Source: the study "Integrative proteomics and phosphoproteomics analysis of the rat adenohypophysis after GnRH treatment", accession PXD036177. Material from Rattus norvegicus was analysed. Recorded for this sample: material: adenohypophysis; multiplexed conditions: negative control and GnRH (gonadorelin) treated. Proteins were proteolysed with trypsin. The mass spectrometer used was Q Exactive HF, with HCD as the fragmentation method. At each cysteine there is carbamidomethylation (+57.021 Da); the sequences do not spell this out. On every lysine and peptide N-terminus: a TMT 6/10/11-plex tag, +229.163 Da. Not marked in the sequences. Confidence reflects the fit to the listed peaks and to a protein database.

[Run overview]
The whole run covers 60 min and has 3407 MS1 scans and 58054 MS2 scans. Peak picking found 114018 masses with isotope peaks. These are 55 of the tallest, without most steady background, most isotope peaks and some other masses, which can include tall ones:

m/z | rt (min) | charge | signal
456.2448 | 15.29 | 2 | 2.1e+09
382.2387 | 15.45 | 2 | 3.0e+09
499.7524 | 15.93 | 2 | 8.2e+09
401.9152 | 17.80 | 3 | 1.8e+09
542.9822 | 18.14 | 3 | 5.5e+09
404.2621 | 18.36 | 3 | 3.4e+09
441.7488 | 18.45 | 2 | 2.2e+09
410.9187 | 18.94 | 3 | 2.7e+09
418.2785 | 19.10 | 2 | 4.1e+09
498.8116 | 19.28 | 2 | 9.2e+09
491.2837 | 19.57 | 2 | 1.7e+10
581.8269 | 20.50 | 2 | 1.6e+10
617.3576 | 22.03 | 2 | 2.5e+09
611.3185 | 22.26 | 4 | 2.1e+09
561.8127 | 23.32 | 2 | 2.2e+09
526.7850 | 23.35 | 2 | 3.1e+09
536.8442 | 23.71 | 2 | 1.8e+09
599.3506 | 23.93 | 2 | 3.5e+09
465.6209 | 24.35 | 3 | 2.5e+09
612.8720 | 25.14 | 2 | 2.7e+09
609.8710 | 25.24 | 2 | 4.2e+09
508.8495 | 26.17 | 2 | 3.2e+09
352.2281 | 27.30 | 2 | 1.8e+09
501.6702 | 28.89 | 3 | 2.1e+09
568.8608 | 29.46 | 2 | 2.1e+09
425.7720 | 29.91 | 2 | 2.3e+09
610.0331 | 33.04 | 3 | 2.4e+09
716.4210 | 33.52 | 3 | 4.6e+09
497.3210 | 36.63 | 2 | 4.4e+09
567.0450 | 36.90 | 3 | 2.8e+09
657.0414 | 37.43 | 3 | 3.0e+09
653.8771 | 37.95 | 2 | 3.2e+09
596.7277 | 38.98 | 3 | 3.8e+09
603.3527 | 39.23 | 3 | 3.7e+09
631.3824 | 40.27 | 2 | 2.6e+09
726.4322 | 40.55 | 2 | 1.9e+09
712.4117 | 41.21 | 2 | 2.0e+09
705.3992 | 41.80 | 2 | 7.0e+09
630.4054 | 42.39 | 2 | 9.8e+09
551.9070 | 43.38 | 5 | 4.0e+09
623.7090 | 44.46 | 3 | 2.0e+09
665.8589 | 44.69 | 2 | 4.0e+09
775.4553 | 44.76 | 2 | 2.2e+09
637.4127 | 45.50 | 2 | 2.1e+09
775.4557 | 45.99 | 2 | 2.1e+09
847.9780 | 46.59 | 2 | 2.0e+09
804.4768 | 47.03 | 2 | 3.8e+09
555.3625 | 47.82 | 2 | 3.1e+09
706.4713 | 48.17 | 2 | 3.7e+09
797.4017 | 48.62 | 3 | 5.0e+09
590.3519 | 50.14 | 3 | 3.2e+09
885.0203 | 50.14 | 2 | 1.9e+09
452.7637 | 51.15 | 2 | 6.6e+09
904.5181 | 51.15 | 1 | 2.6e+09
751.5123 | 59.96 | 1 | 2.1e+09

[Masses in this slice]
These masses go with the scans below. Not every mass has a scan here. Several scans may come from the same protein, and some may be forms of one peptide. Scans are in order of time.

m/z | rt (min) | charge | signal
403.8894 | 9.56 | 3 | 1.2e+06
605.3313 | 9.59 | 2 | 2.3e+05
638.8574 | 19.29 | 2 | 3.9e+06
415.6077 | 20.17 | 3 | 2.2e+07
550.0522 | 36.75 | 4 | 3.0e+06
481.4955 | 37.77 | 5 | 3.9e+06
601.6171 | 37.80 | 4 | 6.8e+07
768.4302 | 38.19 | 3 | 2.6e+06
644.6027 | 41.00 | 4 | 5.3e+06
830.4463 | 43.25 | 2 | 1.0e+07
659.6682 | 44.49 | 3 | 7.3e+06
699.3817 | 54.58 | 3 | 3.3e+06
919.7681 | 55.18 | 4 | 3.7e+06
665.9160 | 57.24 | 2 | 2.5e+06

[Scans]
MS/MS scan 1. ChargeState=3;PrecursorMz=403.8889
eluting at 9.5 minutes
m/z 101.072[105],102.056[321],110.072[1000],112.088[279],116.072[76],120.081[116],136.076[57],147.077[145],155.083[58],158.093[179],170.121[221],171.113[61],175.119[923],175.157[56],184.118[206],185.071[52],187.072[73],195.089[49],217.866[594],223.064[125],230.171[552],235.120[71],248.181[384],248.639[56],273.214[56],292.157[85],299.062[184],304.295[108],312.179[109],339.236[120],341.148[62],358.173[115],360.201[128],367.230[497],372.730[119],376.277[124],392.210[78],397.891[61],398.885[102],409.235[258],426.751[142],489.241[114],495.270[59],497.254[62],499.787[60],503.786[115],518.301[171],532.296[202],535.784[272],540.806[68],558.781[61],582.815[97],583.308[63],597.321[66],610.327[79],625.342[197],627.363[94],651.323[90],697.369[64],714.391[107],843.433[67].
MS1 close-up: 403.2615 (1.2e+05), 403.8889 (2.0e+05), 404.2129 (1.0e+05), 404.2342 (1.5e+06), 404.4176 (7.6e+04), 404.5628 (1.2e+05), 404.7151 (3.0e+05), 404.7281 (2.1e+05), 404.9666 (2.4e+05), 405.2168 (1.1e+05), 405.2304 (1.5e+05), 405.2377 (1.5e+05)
Best match: HESLRPGGQ
Conf.: 98%
Protein: Adaptor protein, phosphotyrosine interacting with PH domain and leucine zipper 1 (Appl1, A0ABK0M7T7)
Explained peaks:
101.072 imm Q
102.056 imm E
110.072 imm H
112.088 imm R-NH3
147.077 y1+
184.118 b1++
187.072 y2-NH3+
230.171 tag ion
248.639 b2++
292.157 b3++
339.236 a1+
341.148 y4-NH3+
358.173 y4+
367.230 b1+
397.891 precursor-H2O+++
426.751 b5++
495.270 b7-NH3++
497.254 y5-NH3+
503.786 b7++
532.296 b8++
583.308 b3+
610.327 y6-NH3+
627.363 y6+
697.369 y7-NH3+
714.391 y7+
843.433 y8+

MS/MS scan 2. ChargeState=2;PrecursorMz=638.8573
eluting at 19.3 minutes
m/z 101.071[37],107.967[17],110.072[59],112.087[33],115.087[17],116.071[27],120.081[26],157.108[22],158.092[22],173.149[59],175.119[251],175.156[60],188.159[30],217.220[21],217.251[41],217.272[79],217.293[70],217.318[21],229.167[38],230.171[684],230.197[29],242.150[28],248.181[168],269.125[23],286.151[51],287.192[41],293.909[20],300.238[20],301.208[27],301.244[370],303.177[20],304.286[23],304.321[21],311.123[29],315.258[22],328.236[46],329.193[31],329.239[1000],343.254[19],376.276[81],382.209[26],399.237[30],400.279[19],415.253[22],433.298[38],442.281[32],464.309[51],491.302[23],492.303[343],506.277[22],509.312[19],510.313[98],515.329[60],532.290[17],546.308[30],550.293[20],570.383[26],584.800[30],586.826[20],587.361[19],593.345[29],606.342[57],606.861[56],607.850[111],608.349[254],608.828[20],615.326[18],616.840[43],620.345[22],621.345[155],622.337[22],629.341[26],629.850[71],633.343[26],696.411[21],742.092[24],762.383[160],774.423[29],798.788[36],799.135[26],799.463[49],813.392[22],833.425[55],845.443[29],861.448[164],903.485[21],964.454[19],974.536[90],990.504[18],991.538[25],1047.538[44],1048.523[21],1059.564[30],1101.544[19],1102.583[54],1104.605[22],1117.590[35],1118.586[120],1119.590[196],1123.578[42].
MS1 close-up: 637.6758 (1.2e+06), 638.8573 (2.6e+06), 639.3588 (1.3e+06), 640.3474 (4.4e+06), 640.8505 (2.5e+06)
Best match: GSTASQ[+0.9840]VLQR
Conf.: 99%
Protein: Solute carrier family 25 member 3 (Slc25a3, P16036)
Explained peaks:
101.071 imm Q
112.087 imm R-NH3
157.108 y1-H2O+
158.092 y1-NH3+
175.119 y1+
230.171 tag ion
286.151 y2-NH3+
287.192 b1+
303.177 y2+
399.237 y3-NH3+
515.329 y4+
546.308 b4+
615.326 b5-H2O+
629.850 precursor-H2O++
633.343 b5+
762.383 b6+
861.448 b7+
903.485 y8+
974.536 b8+
1102.583 b9+

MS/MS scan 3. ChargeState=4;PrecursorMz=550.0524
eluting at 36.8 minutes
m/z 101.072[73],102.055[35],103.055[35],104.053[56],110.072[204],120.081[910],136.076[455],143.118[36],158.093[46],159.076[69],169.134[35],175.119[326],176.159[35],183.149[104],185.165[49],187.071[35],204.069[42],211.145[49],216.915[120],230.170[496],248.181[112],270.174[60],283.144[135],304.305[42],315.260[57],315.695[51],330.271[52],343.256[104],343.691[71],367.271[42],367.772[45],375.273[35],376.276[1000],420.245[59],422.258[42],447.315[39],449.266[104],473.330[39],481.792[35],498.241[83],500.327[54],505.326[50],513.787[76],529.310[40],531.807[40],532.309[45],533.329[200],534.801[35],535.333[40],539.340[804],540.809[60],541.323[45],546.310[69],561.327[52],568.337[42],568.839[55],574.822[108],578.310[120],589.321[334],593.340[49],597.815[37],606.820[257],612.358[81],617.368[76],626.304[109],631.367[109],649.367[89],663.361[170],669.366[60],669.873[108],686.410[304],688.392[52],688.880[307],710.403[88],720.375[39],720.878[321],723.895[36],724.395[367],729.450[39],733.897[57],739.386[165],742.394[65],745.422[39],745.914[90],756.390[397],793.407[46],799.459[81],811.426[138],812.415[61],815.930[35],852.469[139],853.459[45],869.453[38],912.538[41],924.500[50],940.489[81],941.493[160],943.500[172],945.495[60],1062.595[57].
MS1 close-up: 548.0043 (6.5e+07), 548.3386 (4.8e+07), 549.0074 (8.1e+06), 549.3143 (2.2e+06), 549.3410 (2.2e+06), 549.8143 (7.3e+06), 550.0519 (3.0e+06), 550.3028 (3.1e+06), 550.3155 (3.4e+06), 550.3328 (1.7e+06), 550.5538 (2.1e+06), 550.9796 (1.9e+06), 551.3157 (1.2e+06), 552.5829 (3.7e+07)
Best match: M[+15.9949]YKEEGLN[+0.9840]AFYK
Conf.: 98%
Protein: Solute carrier family 25 member 3 (Slc25a3, P16036)
Explained peaks:
102.055 imm E
104.053 imm M
120.081 imm F
136.076 imm Y
159.076 int(EG-CO)
187.071 int(EG)
230.170 tag ion
270.174 y2++
376.276 y1+
449.266 b3++
513.787 b4++
539.340 y2+
578.310 b5++
597.815 b6-H2O++
606.820 b6++
663.361 b7++
686.410 y3+
720.878 b8++
756.390 b9++

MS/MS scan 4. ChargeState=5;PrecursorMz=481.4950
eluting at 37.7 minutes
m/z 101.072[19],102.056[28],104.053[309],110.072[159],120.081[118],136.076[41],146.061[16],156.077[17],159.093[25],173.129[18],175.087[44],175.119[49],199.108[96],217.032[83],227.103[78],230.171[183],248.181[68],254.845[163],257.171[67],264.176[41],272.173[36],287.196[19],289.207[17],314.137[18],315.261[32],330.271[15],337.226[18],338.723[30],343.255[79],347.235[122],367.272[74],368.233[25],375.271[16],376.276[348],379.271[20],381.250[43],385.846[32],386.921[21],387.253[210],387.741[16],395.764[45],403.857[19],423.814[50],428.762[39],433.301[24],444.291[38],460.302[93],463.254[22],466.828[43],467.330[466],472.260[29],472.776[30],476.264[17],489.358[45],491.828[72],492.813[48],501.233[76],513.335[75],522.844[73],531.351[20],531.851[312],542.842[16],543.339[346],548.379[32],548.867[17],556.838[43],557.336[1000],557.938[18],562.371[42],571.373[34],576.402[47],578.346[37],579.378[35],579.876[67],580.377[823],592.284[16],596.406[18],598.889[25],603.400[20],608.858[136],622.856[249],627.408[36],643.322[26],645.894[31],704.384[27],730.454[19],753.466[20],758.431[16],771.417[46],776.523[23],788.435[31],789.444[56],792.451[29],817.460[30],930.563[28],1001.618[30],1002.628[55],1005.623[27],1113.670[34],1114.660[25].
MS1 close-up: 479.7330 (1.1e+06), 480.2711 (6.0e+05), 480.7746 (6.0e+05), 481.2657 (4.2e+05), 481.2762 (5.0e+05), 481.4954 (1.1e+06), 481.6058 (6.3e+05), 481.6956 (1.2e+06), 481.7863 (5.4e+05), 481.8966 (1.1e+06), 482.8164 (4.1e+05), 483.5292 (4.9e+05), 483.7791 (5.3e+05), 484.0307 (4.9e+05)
Best match: LPRPPPPEMPESLKK
Conf.: 99%
Protein: Solute carrier family 25 member 3 (Slc25a3, P16036)
Explained peaks:
102.056 imm E
104.053 imm M
199.108 int(PE-CO)
227.103 int(PE)
230.171 tag ion
314.137 int(PES)
315.261 a1+
338.723 b4-NH3++
343.255 b1+
347.235 b4++
367.272 y2++
376.276 y1+
387.253 y6+++
395.764 b5++
423.814 y3++
444.291 b6++
467.330 y4++
492.813 b7++
522.844 y5-H2O++
531.851 y5++
557.336 b8++
571.373 y6-H2O++
579.378 b3-NH3+
580.377 y6++
596.406 b3+
622.856 b9++
645.894 y7++
1113.670 b8+

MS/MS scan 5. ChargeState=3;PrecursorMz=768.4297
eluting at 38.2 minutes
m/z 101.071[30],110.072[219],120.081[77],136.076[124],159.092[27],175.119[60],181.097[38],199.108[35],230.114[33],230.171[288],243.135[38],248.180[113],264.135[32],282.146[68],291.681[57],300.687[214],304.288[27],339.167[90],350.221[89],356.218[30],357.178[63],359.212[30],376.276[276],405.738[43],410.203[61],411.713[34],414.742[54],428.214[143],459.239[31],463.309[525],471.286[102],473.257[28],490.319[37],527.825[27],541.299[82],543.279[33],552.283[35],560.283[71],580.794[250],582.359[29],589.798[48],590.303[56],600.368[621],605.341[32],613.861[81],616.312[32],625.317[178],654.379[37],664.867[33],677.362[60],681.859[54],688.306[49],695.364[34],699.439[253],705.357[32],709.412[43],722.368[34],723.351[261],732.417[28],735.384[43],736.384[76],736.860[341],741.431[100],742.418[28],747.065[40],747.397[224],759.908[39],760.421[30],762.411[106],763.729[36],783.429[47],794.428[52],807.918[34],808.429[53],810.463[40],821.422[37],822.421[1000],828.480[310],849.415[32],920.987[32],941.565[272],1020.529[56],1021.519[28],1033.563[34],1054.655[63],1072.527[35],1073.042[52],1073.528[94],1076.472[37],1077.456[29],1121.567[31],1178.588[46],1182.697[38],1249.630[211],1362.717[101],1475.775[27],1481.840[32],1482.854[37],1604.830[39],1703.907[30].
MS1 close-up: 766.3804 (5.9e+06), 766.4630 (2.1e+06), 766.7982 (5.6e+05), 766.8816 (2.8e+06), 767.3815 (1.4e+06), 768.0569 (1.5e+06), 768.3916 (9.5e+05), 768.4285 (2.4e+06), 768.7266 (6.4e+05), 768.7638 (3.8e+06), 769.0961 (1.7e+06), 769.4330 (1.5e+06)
Best match: ENSYVPTTGAIIEVHSK
Conf.: 99%
Protein: Seipin (Bscl2, Q5FVJ6)
Explained peaks:
110.072 imm H
136.076 imm Y
181.097 int(PT-H2O)
199.108 int(PT)
230.114 int(TGA)
230.171 tag ion
243.135 int(IE)
291.681 y3-H2O++
300.687 y3++
350.221 y4++
356.218 int(IIE)
357.178 int(PTTG)
359.212 b1+
376.276 y1+
405.738 y5-H2O++
414.742 y5++
428.214 int(PTTGA)
463.309 y2+
471.286 y6++
473.257 b2+
527.825 y7++
541.299 int(PTTGAI)
560.283 b3+
582.359 y3-H2O+
600.368 y3+
699.439 y4+
723.351 b4+
732.417 y12-H2O++
741.431 y12++
794.428 a5+
810.463 y5-H2O+
822.421 b5+
828.480 y5+
920.987 b15++
941.565 y6+
1020.529 b7+
1054.655 y7+
1121.567 b8+
1178.588 b9+
1182.697 y9+
1249.630 b10+
1362.717 b11+
1475.775 b12+
1481.840 y12+
1482.854 y12+ iso1
1604.830 b13+
1703.907 b14+

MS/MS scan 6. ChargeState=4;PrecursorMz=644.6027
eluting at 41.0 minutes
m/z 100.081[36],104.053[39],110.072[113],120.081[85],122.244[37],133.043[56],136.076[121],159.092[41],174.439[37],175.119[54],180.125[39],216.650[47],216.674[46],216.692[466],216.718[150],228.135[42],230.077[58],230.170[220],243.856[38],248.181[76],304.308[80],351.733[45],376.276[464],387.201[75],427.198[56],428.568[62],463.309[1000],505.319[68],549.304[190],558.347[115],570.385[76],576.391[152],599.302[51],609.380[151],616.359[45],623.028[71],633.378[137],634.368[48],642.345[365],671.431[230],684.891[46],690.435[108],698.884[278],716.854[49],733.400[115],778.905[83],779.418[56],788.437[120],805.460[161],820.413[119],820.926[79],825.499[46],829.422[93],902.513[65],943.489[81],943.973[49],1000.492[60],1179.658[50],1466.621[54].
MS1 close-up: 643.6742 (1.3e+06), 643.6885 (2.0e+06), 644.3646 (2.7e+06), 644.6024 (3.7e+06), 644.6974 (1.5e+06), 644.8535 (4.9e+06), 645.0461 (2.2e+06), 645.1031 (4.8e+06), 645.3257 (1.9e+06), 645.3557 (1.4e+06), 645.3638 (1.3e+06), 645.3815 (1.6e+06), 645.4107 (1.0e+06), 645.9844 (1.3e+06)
Best match: KDHEEWICTIN[+0.9840]NISK
Conf.: 98%
Protein: Adaptor protein, phosphotyrosine interacting with PH domain and leucine zipper 1 (Appl1, A0ABK0M7T7)
Explained peaks:
110.072 imm H
133.043 imm C(cam)
159.092 imm W
180.125 y1-NH3++
228.135 int(NI)
230.077 int(N[+0.9840]N)
230.170 tag ion
351.733 b2++
376.276 y1+
428.568 b6+++
463.309 y2+
549.304 b5++
576.391 y3+
642.345 b6++
690.435 y4+
698.884 b7++
778.905 b8++
788.437 y5-NH3+
805.460 y5+
820.413 b9-H2O++
820.926 b9-NH3++
829.422 b9++
943.489 b11++
1000.492 b12++

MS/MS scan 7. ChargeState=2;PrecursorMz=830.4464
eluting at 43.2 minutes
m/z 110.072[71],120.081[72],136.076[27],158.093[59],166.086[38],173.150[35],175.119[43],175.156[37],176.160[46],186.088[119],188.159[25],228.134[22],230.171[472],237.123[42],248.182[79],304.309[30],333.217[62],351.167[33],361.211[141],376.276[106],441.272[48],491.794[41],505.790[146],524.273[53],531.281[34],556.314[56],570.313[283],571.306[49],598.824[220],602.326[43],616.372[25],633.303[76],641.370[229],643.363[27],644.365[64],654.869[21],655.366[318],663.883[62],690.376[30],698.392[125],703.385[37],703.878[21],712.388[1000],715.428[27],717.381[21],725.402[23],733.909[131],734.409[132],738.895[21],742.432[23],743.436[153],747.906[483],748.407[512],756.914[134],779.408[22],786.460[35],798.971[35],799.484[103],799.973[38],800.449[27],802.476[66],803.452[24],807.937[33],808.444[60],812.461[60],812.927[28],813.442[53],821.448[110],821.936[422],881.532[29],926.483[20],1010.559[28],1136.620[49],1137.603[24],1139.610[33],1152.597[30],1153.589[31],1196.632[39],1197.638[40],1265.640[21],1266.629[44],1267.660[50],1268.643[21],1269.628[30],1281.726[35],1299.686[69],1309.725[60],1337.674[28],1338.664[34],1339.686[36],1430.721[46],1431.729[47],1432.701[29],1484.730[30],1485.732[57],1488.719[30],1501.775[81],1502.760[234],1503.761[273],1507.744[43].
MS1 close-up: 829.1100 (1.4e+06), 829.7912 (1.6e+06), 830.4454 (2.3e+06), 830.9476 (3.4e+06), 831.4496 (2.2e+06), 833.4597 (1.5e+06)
Best match: MYKEEGLNAF
Conf.: 99%
Protein: Solute carrier family 25 member 3 (Slc25a3, P16036)
Explained peaks:
120.081 imm F
136.076 imm Y
158.093 int(NA-CO)
166.086 y1+
186.088 int(NA)
228.134 int(LN)
230.171 tag ion
237.123 y2+
333.217 a1+
351.167 y3+
361.211 b1+
524.273 b2+
570.313 b5++
598.824 b6++
655.366 b7++
703.385 b8-H2O++
703.878 b8-NH3++
712.388 b8++
738.895 b9-H2O++
747.906 b9++
748.407 b9++ iso1
821.448 precursor-H2O++
821.936 precursor-NH3++
881.532 b3+
1136.620 y8+
1139.610 b5+
1196.632 b6+
1197.638 b6+ iso1
1281.726 a7+
1299.686 y9+
1309.725 b7+

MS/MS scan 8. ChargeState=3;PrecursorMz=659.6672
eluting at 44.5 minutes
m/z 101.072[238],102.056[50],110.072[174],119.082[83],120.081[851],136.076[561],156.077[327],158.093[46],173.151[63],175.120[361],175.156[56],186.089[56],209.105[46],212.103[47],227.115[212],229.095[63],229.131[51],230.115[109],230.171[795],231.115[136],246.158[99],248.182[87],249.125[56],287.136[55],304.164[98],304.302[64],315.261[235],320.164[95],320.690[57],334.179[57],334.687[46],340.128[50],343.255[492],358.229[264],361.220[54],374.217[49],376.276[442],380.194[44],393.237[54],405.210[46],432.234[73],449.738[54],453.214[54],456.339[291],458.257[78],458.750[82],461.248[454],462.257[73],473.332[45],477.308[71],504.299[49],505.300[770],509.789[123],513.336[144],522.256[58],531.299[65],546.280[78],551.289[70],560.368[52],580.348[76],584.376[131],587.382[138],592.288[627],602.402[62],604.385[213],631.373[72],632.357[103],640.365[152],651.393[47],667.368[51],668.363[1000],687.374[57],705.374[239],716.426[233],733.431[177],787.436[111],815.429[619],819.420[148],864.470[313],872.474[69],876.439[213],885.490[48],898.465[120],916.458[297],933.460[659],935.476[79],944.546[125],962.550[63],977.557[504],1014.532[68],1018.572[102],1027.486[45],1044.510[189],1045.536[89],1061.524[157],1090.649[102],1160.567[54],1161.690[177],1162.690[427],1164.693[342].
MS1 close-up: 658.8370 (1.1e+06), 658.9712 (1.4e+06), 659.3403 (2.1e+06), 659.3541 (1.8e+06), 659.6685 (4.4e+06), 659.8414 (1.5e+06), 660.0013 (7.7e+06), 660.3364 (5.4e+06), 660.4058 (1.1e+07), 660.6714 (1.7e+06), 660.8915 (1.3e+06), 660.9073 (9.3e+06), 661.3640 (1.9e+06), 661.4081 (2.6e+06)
Best match: QFYFTQGGNLMSQAR
Conf.: 99%
Protein: Adaptor protein, phosphotyrosine interacting with PH domain and leucine zipper 1 (Appl1, A0ABK0M7T7)
Explained peaks:
101.072 imm Q
120.081 imm F
136.076 imm Y
158.093 y1-NH3+
175.120 y1+
186.089 int(QG)
212.103 int(TQ-H2O)
229.095 int(GGN)
229.131 y2-NH3+
230.115 int(TQ)
230.171 tag ion
231.115 int(FT-H2O)
246.158 y2+
249.125 int(FT)
287.136 int(TQG)
358.229 b1+
374.217 y3+
461.248 y4+
477.308 a2+
505.300 b2+
522.256 y10-H2O++
592.288 y5+
640.365 a3+
668.363 b3+
687.374 y6-H2O+
705.374 y6+
787.436 a4+
815.429 b4+
819.420 y7+
876.439 y8+
898.465 b5-H2O+
933.460 y9+
1061.524 y10+

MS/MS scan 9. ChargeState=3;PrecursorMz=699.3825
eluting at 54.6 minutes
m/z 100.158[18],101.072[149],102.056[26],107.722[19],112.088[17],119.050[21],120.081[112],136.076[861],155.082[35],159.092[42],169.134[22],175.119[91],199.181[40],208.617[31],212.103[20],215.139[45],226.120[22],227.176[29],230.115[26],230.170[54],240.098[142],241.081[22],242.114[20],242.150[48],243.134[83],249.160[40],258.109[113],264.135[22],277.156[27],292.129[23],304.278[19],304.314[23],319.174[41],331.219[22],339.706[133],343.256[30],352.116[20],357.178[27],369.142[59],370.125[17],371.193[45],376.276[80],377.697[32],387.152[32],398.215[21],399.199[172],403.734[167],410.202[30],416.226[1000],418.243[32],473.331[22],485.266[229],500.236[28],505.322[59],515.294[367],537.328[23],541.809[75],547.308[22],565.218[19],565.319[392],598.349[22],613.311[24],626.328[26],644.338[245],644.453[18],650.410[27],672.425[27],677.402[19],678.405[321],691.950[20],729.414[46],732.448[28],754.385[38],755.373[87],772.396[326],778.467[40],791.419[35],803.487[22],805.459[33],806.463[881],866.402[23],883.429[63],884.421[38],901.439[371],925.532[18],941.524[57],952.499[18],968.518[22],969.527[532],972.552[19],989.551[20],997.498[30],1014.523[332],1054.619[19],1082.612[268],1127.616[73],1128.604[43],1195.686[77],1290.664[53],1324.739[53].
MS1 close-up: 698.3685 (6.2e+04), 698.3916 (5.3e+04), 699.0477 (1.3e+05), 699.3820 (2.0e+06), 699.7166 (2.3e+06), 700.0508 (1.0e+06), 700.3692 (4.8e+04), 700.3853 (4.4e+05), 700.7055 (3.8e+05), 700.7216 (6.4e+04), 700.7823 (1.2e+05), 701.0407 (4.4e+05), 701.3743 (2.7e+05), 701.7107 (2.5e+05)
Best match: TSFIQYLLEQEVPGSR
Conf.: 99%
Protein: EH domain-containing protein 2 (Ehd2, Q4V8H8)
Explained peaks:
101.072 imm Q
102.056 imm E
112.088 imm R-NH3
120.081 imm F
136.076 imm Y
155.082 int(PG)
175.119 y1+
199.181 int(LL-CO)
208.617 y4++
215.139 int(LE-CO)
227.176 int(LL)
230.115 int(EQ-CO)
230.170 tag ion
240.098 int(EQ-H2O)
242.114 int(PGS)
242.150 int(IQ)
243.134 int(LE)
249.160 int(YL-CO)
258.109 int(EQ)
264.135 int(QY-CO)
277.156 int(YL)
292.129 int(QY)
319.174 y3+
331.219 b1+
357.178 int(QEV)
369.142 int(EQE-H2O)
371.193 int(LEQ)
377.697 y7-H2O++
387.152 int(EQE)
398.215 y4-H2O+
399.199 y4-NH3+
416.226 y4+
500.236 int(LEQE)
515.294 y5+
537.328 a3+
547.308 b3-H2O+
565.319 b3+
626.328 y6-H2O+
644.338 y6+
650.410 a4+
678.405 b4+
754.385 y7-H2O+
755.373 y7-NH3+
772.396 y7+
778.467 a5+
806.463 b5+
883.429 y8-H2O+
884.421 y8-NH3+
901.439 y8+
952.499 b6-NH3+
969.527 b6+
997.498 y9-NH3+
1014.523 y9+
1054.619 a7+
1082.612 b7+
1127.616 y10+
1195.686 b8+
1290.664 y11+
1324.739 b9+

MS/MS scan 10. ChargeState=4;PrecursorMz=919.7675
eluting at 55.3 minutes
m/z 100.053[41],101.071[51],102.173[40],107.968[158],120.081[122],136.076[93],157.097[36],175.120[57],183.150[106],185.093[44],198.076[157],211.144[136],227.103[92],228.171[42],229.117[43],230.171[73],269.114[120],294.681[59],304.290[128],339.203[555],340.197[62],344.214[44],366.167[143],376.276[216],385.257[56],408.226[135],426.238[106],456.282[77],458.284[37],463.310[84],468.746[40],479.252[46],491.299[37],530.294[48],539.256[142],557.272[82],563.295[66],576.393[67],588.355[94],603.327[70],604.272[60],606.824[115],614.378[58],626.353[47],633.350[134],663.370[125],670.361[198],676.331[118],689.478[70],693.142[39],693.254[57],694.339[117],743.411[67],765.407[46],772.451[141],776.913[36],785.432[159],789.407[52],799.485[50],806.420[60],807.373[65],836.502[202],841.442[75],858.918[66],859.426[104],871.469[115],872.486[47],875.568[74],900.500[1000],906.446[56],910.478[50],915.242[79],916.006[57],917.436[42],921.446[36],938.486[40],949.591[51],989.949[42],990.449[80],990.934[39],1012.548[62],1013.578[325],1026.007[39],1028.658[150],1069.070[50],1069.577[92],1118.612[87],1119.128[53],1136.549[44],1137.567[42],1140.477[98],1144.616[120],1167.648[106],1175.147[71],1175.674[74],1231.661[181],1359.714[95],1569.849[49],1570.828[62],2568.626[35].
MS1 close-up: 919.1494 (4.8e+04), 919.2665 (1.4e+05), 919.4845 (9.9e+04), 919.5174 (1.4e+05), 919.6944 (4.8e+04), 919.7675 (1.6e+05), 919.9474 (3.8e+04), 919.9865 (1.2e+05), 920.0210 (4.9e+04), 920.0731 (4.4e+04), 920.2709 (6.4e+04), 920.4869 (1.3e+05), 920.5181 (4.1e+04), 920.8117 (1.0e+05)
Best match: unknown

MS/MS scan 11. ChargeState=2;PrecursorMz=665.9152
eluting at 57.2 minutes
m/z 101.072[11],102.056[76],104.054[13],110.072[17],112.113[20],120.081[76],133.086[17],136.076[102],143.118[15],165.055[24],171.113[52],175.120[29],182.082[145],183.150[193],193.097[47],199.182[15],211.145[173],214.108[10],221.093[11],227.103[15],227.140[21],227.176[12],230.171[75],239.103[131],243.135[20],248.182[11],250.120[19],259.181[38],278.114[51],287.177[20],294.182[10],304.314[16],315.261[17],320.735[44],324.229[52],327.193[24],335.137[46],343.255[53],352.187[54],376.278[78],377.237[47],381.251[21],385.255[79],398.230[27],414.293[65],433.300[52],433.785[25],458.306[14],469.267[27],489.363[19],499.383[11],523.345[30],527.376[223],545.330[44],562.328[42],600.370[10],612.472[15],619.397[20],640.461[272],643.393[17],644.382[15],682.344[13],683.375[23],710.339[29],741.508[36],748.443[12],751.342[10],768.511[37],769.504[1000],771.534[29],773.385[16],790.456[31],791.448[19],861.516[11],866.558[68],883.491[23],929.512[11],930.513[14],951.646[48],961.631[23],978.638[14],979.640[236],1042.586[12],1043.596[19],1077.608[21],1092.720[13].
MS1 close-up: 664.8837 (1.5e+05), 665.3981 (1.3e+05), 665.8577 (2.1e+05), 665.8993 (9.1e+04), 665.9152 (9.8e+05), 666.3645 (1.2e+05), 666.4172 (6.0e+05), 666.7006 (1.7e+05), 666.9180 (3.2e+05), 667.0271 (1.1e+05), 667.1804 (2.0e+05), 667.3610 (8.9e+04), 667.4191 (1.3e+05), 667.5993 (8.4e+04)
Best match: IALLEPLLGY
Conf.: 99%
Protein: Adaptor protein, phosphotyrosine interacting with PH domain and leucine zipper 1 (Appl1, A0ABK0M7T7)
Explained peaks:
102.056 imm E
136.076 imm Y
143.118 int(LG-CO)
171.113 int(LG)
182.082 y1+
183.150 int(PL-CO)
199.182 int(LL-CO)
211.145 int(PL)
221.093 y2-H2O+
227.103 int(EP)
227.176 int(LL)
230.171 tag ion
239.103 y2+
243.135 int(LE)
315.261 a1+
324.229 int(PLL)
343.255 b1+
352.187 y3+
381.251 int(PLLG)
414.293 b2+
499.383 a3+
527.376 b3+
562.328 y5+
640.461 b4+
741.508 a5+
769.504 b5+
866.558 b6+
951.646 a7+
961.631 b7-H2O+
979.640 b7+
1092.720 b8+

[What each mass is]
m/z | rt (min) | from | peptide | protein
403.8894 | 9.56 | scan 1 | HESLRPGGQ | Appl1
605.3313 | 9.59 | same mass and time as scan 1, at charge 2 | HESLRPGGQ | Appl1
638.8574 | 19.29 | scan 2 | GSTASQ[+0.9840]VLQR | Slc25a3
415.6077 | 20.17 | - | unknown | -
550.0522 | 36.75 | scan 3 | M[+15.9949]YKEEGLN[+0.9840]AFYK | Slc25a3
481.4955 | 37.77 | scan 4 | LPRPPPPEMPESLKK | Slc25a3
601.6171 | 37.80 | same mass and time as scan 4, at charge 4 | LPRPPPPEMPESLKK | Slc25a3
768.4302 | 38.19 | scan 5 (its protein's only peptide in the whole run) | ENSYVPTTGAIIEVHSK | Bscl2 (rests on one peptide)
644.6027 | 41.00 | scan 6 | KDHEEWICTIN[+0.9840]NISK | Appl1
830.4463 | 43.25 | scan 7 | MYKEEGLNAF | Slc25a3
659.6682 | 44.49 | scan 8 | QFYFTQGGNLMSQAR | Appl1
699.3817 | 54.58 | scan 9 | TSFIQYLLEQEVPGSR | Ehd2
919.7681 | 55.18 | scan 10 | unknown | -
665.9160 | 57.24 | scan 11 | IALLEPLLGY | Appl1

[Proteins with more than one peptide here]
- Scans 1, 6, 8 and 11: 4 peptides of Adaptor protein, phosphotyrosine interacting with PH domain and leucine zipper 1 (Appl1, A0ABK0M7T7). These scans cover residues 194-203, 300-314, 361-375 and 408-416 of its 720 residues.
- Scans 2, 3, 4 and 7: 4 peptides of Solute carrier family 25 member 3 (Slc25a3, P16036). These scans cover residues 201-212, 290-299 and 336-350 of its 356 residues.